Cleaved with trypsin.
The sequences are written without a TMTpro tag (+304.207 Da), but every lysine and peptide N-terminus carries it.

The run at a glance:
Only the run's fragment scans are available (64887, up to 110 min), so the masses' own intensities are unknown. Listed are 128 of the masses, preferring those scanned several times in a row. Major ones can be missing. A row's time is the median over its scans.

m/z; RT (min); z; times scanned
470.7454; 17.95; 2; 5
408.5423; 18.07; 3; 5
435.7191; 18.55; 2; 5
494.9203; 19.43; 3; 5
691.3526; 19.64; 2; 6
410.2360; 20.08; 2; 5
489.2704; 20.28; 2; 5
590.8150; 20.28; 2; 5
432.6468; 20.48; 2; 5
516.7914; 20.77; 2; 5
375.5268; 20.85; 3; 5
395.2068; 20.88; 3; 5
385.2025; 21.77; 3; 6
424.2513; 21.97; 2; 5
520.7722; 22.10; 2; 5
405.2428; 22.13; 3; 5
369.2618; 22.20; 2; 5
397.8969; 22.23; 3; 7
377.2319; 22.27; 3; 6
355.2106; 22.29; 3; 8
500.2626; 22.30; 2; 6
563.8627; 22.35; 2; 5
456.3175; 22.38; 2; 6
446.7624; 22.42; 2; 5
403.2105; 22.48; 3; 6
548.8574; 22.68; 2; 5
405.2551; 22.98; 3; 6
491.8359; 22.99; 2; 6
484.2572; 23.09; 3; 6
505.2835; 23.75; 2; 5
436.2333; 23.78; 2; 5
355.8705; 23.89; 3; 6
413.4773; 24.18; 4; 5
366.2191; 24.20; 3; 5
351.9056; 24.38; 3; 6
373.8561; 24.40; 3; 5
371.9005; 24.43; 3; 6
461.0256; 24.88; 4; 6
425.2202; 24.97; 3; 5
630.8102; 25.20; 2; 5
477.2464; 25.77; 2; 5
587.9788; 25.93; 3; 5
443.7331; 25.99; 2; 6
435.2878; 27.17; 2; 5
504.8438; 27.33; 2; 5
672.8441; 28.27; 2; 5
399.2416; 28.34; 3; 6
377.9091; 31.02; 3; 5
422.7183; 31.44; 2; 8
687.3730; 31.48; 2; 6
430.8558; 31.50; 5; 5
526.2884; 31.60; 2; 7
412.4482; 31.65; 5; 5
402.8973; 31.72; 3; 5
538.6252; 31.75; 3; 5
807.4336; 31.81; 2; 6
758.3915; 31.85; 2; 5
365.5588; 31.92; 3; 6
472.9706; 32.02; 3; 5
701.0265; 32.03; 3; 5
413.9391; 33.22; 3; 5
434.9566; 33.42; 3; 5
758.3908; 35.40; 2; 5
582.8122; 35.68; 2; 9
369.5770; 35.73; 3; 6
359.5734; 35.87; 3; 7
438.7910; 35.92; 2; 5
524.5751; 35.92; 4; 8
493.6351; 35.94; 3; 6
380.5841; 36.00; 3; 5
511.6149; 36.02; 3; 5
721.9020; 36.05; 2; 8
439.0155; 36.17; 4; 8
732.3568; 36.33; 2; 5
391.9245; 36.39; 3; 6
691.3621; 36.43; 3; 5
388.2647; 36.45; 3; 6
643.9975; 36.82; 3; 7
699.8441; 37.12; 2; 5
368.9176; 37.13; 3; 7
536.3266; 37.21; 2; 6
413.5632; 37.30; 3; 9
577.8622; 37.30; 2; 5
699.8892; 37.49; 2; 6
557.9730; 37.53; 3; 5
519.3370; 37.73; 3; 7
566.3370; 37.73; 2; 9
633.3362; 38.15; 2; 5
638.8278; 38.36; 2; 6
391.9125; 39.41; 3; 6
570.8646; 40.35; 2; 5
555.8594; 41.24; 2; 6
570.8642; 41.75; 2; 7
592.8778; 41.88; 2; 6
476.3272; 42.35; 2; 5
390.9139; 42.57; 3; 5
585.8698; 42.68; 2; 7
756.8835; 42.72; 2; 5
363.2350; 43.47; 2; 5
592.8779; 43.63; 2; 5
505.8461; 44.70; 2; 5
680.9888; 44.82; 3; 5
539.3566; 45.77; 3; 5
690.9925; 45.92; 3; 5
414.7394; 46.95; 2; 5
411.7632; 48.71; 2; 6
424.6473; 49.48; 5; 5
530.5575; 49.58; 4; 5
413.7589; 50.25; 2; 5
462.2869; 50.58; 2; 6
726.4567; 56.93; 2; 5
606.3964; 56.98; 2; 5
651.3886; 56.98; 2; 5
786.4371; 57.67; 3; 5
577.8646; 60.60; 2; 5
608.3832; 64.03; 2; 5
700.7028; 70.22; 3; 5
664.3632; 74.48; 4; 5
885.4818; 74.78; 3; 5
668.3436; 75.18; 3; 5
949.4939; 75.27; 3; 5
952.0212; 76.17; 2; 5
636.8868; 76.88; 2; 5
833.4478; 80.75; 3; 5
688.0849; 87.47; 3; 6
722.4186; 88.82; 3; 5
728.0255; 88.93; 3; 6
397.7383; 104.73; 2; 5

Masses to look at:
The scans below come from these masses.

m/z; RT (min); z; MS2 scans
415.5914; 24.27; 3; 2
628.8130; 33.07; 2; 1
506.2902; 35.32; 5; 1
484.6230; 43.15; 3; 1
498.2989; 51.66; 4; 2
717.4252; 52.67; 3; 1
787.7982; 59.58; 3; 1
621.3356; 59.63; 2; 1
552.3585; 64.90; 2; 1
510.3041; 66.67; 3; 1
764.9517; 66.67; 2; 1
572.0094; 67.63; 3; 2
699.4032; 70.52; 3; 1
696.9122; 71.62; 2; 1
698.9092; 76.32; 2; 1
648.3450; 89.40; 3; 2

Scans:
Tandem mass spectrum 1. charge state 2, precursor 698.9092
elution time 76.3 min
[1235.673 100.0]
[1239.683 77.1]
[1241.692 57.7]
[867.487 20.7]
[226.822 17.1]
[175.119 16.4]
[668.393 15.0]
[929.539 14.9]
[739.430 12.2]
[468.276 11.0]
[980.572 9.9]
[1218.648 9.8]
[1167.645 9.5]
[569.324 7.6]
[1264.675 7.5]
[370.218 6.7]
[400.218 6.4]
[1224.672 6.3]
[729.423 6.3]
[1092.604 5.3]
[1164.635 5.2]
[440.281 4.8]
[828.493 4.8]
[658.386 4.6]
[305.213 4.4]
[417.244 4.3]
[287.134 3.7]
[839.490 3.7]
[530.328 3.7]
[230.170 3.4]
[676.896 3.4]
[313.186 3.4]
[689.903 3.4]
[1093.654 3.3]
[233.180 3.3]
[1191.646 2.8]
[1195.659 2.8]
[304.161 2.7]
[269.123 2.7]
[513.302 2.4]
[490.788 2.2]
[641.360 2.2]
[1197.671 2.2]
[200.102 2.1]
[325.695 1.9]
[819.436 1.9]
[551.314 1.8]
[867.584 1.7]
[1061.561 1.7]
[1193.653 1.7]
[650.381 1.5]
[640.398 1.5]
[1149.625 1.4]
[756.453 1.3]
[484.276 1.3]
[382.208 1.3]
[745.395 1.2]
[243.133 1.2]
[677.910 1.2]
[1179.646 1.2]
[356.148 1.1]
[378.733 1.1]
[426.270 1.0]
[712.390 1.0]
Labelled peaks: 175.12: y1 +R; 304.16: y2 +E; 417.24: y3 +L; 530.33: y4 +L; 658.39: y5 +Q; 729.42: y6 +A; 828.49: y7 +V; 929.54: y8 +T; 468.28: b1 +Y; 569.32: b2 +T; 668.39: b3 +V; 739.43: b4 +A; 867.49: b5 +Q; 980.57: b6 +L; 1093.65: b7 +L; 287.13: y2-NH3; 400.22: y3-NH3; 513.30: y4-NH3; 641.36: y5-NH3; 712.39: y6-NH3; 551.31: b2-H2O; 650.38: b3-H2O; 440.28: a1; 640.40: a3; 839.49: a5; 689.90: prec-H2O++; 313.19: internal AQL; 426.27: internal AQLL; 484.28: internal QLLE; 305.21: cleaved tag
Ranking: {"YTVAQLLER": "near certain"}

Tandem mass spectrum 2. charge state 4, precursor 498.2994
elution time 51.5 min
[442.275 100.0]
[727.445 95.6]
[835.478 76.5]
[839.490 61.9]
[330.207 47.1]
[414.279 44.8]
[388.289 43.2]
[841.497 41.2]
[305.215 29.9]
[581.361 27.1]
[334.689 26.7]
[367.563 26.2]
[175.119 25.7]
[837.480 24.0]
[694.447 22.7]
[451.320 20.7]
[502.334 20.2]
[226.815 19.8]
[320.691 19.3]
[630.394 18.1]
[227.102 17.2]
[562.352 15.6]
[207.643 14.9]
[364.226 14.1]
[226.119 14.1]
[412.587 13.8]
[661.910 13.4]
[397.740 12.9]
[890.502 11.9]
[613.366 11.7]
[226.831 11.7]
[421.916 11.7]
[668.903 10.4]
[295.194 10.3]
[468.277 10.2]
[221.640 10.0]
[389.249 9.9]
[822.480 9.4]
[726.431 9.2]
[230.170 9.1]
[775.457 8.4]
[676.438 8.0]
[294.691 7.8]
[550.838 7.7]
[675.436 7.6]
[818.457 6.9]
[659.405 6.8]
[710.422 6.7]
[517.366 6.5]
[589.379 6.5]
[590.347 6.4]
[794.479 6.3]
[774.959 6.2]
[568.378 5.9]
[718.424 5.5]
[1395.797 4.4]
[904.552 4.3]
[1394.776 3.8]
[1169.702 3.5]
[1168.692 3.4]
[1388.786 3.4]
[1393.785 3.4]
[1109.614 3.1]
Labelled peaks: 175.12: y1 +R; 389.25: y3 +TI; 502.33: y4 +L; 630.39: y5 +Q; 727.45: y6 +P; 364.23: y6++; 890.50: y7 +Y; 661.91: y8++ +K; 726.43: y9++ +E; 774.96: y10++ +P; 442.28: b1 +H; 221.64: b1++; 334.69: b3++ +PE; 550.84: b4++ +K; 367.56: b4+++; 421.92: b5+++ +Y; 613.37: y5-NH3; 710.42: y6-NH3; 414.28: a1; 226.12: internal PQ; 227.10: internal PE; 562.35: internal EK; 659.41: internal PEK; 305.22: cleaved tag; 775.46: y10++ isotope
Ranking: {"HPEKYPQLTIR": "near certain"}

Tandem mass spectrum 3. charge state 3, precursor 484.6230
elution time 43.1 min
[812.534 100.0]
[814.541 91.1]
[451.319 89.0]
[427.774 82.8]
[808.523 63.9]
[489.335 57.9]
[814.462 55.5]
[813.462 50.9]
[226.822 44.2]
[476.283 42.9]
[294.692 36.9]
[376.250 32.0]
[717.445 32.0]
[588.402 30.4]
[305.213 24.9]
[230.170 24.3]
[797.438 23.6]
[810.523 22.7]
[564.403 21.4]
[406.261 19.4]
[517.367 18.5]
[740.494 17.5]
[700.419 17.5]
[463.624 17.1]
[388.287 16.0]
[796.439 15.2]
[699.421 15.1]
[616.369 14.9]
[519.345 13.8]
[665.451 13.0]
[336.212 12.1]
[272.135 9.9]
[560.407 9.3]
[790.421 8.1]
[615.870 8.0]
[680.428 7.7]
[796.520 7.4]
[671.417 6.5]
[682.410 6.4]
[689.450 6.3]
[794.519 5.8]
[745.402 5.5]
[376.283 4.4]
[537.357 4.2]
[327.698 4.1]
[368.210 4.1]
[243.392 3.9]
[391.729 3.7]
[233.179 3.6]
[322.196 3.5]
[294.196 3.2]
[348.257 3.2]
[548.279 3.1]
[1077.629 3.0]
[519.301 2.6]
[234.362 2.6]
Labelled peaks: 451.32: y1 +K; 294.69: y2++ +H; 368.21: y3++ +M(ox); 376.25: b1 +A; 489.34: b2 +L; 588.40: b3 +V; 717.45: b4 +E; 671.42: y3-CH4SO; 336.21: y3-CH4SO++; 348.26: a1; 560.41: a3; 689.45: a4; 305.21: cleaved tag
Ranking: {"ALVEM(ox)HK": "near certain"}

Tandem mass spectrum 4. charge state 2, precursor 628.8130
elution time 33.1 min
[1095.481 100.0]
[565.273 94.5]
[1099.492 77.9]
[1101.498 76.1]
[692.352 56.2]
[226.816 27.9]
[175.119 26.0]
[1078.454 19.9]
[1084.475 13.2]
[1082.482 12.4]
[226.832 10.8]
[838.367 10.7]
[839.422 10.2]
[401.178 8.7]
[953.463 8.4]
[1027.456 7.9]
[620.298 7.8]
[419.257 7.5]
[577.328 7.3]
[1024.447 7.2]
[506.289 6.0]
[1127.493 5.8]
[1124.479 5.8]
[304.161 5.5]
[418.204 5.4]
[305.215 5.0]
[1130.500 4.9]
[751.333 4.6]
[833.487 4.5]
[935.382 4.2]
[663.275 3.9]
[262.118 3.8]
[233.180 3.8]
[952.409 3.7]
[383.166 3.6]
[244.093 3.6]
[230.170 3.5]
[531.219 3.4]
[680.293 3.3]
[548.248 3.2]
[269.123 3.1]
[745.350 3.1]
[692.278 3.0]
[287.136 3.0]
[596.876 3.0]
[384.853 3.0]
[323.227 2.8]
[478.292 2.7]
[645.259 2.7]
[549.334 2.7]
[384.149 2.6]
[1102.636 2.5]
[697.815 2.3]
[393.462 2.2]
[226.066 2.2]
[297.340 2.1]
Labelled peaks: 175.12: y1 +R; 304.16: y2 +E; 418.20: y3 +N; 565.27: y4 +F; 680.29: y5 +D; 751.33: y6 +A; 838.37: y7 +S; 419.26: b1 +N; 506.29: b2 +S; 577.33: b3 +A; 692.35: b4 +D; 839.42: b5 +F; 953.46: b6 +N; 287.14: y2-NH3; 401.18: y3-NH3; 548.25: y4-NH3; 663.28: y5-NH3; 478.29: a2; 549.33: a3; 620.30: prec-NH3++; 305.22: cleaved tag
Ranking: {"NSADFNER": "near certain"}

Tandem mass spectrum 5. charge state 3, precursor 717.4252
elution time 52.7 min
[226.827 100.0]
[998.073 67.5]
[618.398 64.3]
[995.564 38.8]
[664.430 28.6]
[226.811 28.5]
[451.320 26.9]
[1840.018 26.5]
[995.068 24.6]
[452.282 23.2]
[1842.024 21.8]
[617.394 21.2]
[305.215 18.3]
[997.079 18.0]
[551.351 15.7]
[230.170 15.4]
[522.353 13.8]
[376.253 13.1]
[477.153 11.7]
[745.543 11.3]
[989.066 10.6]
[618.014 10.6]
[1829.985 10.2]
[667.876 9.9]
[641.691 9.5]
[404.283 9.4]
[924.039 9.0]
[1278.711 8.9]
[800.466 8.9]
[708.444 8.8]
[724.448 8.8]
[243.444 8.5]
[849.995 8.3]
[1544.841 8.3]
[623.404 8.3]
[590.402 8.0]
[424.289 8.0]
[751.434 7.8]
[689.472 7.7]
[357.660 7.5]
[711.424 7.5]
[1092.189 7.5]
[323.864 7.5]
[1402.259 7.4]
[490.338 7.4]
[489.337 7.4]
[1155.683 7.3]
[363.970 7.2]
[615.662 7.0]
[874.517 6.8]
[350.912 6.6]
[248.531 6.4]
Labelled peaks: 451.32: y1 +K; 522.35: y2 +A; 623.40: y3 +T; 724.45: y4 +T; 800.47: y9++; 850.00: y10++ +V; 452.28: b1 +F; 551.35: b2 +V; 751.43: b4 +AE; 424.29: a1; 711.42: prec-H2O+++; 305.22: cleaved tag
Ranking: {"FVAENEKTTAK": "near certain"}

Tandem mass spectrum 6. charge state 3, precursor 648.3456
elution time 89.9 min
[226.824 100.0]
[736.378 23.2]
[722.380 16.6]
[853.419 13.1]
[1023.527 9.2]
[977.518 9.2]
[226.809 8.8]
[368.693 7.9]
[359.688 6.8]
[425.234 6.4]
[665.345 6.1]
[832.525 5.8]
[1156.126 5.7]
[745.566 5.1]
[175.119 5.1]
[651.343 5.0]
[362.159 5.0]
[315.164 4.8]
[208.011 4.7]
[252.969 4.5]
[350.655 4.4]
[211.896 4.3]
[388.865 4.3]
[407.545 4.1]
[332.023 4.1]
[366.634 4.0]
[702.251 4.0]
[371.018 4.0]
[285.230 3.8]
Labelled peaks: 175.12: y1 +R; 651.34: y5; 722.38: y6 +A; 853.42: y7 +M; 1023.53: y9 +GI; 665.35: b4; 736.38: b5 +A; 977.52: b8 +IAG
Ranking: {"N(deam)GSTAIAGIMAESFLR": "very likely"}

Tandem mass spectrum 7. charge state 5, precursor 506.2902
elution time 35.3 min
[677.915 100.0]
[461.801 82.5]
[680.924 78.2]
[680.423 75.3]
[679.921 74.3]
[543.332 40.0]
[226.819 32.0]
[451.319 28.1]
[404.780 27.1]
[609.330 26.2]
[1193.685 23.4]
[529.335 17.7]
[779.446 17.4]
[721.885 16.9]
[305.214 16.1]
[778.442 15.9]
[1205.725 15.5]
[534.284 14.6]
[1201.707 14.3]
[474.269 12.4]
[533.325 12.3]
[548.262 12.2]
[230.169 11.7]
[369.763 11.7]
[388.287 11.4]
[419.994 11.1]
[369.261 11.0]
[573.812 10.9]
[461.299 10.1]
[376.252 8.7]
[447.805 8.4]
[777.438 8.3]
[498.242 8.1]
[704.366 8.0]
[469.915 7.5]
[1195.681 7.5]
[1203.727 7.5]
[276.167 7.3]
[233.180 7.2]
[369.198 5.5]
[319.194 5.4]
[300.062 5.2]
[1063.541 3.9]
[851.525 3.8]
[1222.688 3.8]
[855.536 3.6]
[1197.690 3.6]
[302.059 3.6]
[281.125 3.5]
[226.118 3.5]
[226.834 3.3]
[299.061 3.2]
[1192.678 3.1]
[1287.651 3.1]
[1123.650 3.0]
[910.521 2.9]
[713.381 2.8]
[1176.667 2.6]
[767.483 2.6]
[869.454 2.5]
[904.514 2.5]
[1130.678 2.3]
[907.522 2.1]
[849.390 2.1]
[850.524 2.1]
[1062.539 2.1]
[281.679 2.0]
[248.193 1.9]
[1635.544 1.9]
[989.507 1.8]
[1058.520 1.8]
Labelled peaks: 369.20: y3 +HGR; 498.24: y4 +E; 573.81: y7++ +TKD; 609.33: y8++ +A; 721.89: y10++ +PQ; 376.25: b1 +A; 404.78: b2++ +K; 461.80: b3++ +N; 543.33: b4++ +Y; 305.21: cleaved tag
Ranking: {"AKNYPQATKDEHGR": "very likely"}

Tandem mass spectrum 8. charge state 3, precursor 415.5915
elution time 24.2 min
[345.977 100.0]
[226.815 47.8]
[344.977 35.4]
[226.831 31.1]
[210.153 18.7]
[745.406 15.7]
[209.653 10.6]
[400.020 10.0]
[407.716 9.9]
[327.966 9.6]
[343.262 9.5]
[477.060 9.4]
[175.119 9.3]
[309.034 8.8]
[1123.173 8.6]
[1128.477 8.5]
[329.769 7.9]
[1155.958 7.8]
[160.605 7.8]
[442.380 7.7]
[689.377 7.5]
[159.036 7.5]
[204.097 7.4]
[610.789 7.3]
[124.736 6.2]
Labelled peaks: none
Ranking: no confident match

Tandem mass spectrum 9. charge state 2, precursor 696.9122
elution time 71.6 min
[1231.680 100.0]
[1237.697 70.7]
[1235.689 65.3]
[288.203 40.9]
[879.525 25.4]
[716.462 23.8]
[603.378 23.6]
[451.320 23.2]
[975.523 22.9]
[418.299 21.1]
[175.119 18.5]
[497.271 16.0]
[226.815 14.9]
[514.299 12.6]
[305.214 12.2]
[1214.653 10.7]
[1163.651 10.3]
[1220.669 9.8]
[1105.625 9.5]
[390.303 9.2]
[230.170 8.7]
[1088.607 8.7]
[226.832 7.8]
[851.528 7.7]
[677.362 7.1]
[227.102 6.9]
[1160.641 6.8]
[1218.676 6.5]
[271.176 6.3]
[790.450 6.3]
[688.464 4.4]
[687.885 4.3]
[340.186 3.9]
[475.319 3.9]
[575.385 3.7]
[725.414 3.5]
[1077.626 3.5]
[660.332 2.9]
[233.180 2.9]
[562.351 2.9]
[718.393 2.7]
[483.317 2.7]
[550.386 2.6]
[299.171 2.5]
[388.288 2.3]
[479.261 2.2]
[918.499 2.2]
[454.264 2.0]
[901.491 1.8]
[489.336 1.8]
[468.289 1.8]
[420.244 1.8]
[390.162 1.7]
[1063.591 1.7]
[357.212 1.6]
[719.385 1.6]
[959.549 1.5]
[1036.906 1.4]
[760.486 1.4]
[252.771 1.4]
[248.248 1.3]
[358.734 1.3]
Labelled peaks: 175.12: y1 +R; 288.20: y2 +I; 514.30: y4 +PE; 677.36: y5 +Y; 790.45: y6 +L; 918.50: y7 +Q; 975.52: y8 +G; 418.30: b1 +L; 475.32: b2 +G; 603.38: b3 +Q; 716.46: b4 +L; 879.53: b5 +Y; 1105.63: b7 +PE; 271.18: y2-NH3; 497.27: y4-NH3; 660.33: y5-NH3; 479.26: y8-H2O++; 959.55: b6-NH3; 390.30: a1; 575.39: a3; 688.46: a4; 851.53: a5; 1077.63: a7; 299.17: internal GQL; 340.19: internal PEI; 305.21: cleaved tag
Ranking: {"LGQLYPEIR": "near certain"}

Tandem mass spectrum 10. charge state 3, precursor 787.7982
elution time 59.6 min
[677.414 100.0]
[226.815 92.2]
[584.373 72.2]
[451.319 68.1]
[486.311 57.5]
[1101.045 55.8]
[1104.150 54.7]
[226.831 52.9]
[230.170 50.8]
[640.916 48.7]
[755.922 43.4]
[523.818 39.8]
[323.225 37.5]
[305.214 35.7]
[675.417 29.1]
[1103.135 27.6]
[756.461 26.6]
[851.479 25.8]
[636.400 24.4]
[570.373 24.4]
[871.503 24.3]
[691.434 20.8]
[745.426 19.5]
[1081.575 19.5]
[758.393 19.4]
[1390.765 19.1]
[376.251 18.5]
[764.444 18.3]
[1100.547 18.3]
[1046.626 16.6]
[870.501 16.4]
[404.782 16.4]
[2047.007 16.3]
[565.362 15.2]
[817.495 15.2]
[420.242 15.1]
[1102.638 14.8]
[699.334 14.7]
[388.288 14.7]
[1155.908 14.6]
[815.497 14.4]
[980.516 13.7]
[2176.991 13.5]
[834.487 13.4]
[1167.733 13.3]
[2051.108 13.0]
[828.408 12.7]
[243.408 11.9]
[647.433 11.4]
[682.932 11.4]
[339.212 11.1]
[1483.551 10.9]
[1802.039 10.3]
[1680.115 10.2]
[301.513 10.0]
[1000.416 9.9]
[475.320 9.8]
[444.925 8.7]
Labelled peaks: 451.32: y1 +K; 677.41: y3 +PE; 339.21: y3++; 764.44: y4 +S; 851.48: y5 +S; 980.52: y6 +E; 1081.58: y7 +T; 1390.77: y10 +PVL; 376.25: b1 +A; 404.78: b2++ +K; 486.31: b3++ +Y; 1167.73: b5 +PV; 584.37: b5++; 640.92: b6++ +L; 691.43: b7++ +T; 682.93: b7-NH3++; 834.49: b10-NH3++; 305.21: cleaved tag
Ranking: {"AKYPVLTESSPEK": "near certain"}

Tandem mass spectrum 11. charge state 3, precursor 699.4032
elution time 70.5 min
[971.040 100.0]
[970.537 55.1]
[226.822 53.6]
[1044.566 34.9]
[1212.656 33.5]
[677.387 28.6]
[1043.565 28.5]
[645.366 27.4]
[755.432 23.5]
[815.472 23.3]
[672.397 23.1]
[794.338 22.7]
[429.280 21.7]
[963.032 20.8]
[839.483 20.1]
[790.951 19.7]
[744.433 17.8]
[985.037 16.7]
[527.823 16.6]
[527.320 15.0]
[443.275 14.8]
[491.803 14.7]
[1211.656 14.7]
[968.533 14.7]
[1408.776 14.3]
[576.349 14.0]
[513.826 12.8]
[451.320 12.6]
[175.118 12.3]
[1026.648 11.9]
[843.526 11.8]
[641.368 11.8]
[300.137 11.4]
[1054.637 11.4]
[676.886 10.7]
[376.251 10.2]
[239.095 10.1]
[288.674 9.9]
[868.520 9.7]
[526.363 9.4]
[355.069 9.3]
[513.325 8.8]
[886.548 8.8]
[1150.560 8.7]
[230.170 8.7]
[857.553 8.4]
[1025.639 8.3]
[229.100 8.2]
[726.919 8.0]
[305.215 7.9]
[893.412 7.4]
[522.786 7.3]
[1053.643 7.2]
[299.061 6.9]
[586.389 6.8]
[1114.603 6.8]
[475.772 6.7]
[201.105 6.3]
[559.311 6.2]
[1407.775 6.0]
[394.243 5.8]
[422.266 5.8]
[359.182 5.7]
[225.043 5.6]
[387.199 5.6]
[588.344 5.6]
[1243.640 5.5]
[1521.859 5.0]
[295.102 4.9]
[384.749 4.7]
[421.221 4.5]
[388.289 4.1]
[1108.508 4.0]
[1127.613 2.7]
Labelled peaks: 175.12: y1 +R; 588.34: y5; 645.37: y6 +G; 744.43: y7 +V; 815.47: y8 +A; 1043.57: y10 +PM; 1114.60: y11 +A; 1211.66: y12 +P; 1407.78: y14 +PV; 288.67: b2++ +DR; 443.28: b5++ +LPV; 491.80: b6++ +P; 1053.64: b7 +A; 527.32: b7++; 641.37: b9++ +PM; 676.89: b10++ +A; 387.20: y3-NH3; 559.31: b2-NH3; 672.40: b3-NH3; 868.52: b5-NH3; 1025.64: a7; 300.14: internal APM; 305.22: cleaved tag; 527.82: b7++ isotope; 1044.57: y10 isotope
Ranking: {"DRLPVPAPMAVGAIQTR": "near certain"}

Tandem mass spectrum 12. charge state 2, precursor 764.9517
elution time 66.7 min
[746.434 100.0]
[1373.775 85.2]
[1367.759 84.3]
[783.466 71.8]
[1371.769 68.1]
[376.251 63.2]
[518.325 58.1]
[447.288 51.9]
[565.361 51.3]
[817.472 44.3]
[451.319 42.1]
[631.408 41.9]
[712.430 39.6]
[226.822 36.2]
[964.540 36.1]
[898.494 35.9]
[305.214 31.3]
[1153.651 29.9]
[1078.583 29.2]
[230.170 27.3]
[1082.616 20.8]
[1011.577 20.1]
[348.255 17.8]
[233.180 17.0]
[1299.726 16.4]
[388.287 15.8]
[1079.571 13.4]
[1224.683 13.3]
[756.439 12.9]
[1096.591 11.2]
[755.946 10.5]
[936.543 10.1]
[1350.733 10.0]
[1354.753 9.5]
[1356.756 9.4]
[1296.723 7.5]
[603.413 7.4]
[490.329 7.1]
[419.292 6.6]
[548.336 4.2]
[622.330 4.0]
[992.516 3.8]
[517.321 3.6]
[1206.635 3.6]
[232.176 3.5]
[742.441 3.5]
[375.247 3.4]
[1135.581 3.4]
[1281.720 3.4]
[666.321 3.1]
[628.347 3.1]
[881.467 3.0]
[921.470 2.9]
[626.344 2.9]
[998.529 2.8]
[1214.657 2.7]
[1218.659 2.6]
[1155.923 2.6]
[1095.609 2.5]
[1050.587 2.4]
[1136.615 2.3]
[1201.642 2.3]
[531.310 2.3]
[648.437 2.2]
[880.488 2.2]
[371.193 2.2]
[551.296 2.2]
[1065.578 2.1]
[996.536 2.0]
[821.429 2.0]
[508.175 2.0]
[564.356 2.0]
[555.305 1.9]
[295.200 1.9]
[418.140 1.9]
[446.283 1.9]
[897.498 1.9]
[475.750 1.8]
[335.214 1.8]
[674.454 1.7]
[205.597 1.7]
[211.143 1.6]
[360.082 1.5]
Labelled peaks: 451.32: y1 +K; 565.36: y2 +N; 712.43: y3 +F; 783.47: y4 +A; 898.49: y5 +D; 1011.58: y6 +L; 1082.62: y7 +A; 1153.65: y8 +A; 376.25: b1 +A; 447.29: b2 +A; 518.33: b3 +A; 631.41: b4 +L; 746.43: b5 +D; 817.47: b6 +A; 964.54: b7 +F; 1078.58: b8 +N; 548.34: y2-NH3; 880.49: y5-H2O; 881.47: y5-NH3; 1065.58: y7-NH3; 1136.62: y8-NH3; 348.26: a1; 419.29: a2; 490.33: a3; 603.41: a4; 936.54: a7; 1050.59: a8; 755.95: prec-H2O++; 756.44: prec-NH3++; 371.19: internal AALD; 305.21: cleaved tag
Ranking: {"AAALDAFNK": "near certain"}

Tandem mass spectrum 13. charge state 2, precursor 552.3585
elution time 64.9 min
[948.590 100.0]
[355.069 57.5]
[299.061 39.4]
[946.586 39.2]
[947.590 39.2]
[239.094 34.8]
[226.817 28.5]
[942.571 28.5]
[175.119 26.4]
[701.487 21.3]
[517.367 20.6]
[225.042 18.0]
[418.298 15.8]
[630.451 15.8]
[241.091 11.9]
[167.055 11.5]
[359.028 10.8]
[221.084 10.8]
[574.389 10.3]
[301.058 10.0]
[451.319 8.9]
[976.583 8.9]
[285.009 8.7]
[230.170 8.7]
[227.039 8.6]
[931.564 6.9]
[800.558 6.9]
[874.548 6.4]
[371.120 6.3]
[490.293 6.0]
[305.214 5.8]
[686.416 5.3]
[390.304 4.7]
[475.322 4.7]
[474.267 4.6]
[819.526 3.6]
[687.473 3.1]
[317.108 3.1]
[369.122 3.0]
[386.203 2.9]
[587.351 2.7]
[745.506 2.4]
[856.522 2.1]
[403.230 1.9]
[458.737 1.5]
Labelled peaks: 175.12: y1 +R; 403.23: y3 +VE; 474.27: y4 +A; 587.35: y5 +I; 686.42: y6 +V; 418.30: b1 +L; 517.37: b2 +V; 630.45: b3 +I; 701.49: b4 +A; 800.56: b5 +V; 386.20: y3-NH3; 390.30: a1; 305.21: cleaved tag
Ranking: {"LVIAVER": "near certain"}

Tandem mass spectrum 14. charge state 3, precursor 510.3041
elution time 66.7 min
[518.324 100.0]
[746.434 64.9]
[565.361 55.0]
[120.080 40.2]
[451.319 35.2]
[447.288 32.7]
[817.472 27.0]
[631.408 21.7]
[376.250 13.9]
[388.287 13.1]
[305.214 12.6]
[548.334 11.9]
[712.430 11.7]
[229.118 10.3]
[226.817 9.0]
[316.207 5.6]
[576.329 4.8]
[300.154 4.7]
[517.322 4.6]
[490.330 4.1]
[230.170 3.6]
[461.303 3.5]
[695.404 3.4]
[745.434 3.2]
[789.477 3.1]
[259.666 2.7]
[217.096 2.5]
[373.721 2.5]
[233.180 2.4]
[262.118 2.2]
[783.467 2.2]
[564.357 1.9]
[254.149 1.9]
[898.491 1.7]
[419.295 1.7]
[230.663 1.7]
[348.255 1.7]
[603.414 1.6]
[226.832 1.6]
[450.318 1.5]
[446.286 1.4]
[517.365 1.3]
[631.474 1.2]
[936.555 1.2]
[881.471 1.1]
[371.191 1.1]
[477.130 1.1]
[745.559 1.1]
The same neutral mass as scan 12, at another charge and at about the same time. Recurring here: that scan's b4, b5, b6, y1, y2, y3, y4 and y5.
Labelled peaks: 451.32: y1 +K; 565.36: y2 +N; 712.43: y3 +F; 783.47: y4 +A; 898.49: y5 +D; 376.25: b1 +A; 447.29: b2 +A; 518.32: b3 +A; 631.41: b4 +L; 746.43: b5 +D; 817.47: b6 +A; 548.33: y2-NH3; 695.40: y3-NH3; 881.47: y5-NH3; 348.26: a1; 419.30: a2; 490.33: a3; 603.41: a4; 789.48: a6; 229.12: internal LD; 262.12: internal FN; 300.15: internal ALD; 371.19: internal AALD; 120.08: F immonium; 305.21: cleaved tag
Ranking: {"AAALDAFNK": "near certain"}

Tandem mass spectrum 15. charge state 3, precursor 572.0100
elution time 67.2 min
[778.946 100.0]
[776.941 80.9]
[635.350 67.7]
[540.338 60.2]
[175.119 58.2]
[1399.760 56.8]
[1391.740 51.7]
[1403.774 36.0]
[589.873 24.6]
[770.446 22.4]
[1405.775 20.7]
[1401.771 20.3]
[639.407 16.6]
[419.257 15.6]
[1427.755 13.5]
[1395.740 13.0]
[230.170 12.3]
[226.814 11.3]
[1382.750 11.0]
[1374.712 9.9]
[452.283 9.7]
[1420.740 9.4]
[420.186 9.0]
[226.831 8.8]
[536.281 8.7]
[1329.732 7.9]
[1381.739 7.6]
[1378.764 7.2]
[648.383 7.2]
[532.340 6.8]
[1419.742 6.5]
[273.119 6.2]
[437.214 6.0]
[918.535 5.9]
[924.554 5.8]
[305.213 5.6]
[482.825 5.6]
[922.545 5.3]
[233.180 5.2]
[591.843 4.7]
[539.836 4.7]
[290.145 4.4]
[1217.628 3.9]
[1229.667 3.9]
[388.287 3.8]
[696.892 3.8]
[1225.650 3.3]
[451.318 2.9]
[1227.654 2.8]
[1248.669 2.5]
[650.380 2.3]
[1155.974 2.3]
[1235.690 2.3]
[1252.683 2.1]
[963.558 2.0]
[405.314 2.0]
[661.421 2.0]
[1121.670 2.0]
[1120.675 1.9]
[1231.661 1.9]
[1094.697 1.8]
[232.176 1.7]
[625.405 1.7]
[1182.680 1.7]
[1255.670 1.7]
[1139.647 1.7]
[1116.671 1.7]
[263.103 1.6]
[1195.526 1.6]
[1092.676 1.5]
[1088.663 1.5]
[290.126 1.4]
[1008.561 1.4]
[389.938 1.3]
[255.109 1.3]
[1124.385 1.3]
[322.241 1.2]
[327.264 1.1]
Labelled peaks: 175.12: y1 +R; 290.15: y2 +D; 437.21: y3 +F; 536.28: y4 +V; 635.35: y5 +V; 1182.68: y7 +KD; 591.84: y7++; 648.38: y8++ +I; 419.26: b1 +N; 532.34: b2 +I; 482.83: b3++ +K; 540.34: b4++ +D; 589.87: b5++ +V; 639.41: b6++ +V; 273.12: y2-NH3; 420.19: y3-NH3; 661.42: internal IKD; 305.21: cleaved tag
Ranking: {"NIKDVVFDR": "near certain"}

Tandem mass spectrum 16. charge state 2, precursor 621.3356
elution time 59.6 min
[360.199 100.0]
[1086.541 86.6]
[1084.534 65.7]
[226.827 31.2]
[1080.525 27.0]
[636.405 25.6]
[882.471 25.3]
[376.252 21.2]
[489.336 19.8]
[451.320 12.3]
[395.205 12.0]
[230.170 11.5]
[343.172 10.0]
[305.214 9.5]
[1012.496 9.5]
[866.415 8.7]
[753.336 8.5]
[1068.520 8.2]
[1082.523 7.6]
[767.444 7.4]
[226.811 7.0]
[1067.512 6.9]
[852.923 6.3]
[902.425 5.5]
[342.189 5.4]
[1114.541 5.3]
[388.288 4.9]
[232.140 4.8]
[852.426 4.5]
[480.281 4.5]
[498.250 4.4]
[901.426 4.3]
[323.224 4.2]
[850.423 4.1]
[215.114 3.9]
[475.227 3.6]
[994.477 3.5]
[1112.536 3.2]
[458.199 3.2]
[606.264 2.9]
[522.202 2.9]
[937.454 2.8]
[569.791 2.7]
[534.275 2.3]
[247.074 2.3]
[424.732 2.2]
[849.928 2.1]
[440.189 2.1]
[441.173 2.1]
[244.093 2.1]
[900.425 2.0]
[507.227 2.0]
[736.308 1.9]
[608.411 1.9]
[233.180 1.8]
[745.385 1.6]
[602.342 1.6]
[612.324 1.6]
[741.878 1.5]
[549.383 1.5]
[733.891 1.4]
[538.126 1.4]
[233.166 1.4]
Labelled peaks: 232.14: y2 +GR; 360.20: y3 +Q; 475.23: y4 +D; 606.26: y5 +M; 753.34: y6 +F; 866.42: y7 +I; 376.25: b1 +A; 489.34: b2 +I; 636.41: b3 +F; 767.44: b4 +M; 882.47: b5 +D; 215.11: y2-NH3; 342.19: y3-H2O; 343.17: y3-NH3; 458.20: y4-NH3; 736.31: y6-NH3; 608.41: a3; 612.32: prec-H2O++; 507.23: internal IFMD; 522.20: internal FMDQ; 305.21: cleaved tag
Ranking: {"AIFMDQGR": "near certain"}

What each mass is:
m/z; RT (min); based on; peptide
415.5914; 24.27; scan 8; unknown
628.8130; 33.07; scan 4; NSADFNER
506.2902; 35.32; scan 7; AKNYPQATKDEHGR
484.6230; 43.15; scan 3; ALVEM(ox)HK
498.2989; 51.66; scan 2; HPEKYPQLTIR
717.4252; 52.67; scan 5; FVAENEKTTAK
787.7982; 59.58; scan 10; AKYPVLTESSPEK
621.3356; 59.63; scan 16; AIFMDQGR
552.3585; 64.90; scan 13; LVIAVER
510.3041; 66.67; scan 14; AAALDAFNK
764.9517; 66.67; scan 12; AAALDAFNK
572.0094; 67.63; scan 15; NIKDVVFDR
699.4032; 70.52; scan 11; DRLPVPAPMAVGAIQTR
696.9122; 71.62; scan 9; LGQLYPEIR
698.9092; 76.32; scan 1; YTVAQLLER
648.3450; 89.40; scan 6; N(deam)GSTAIAGIMAESFLR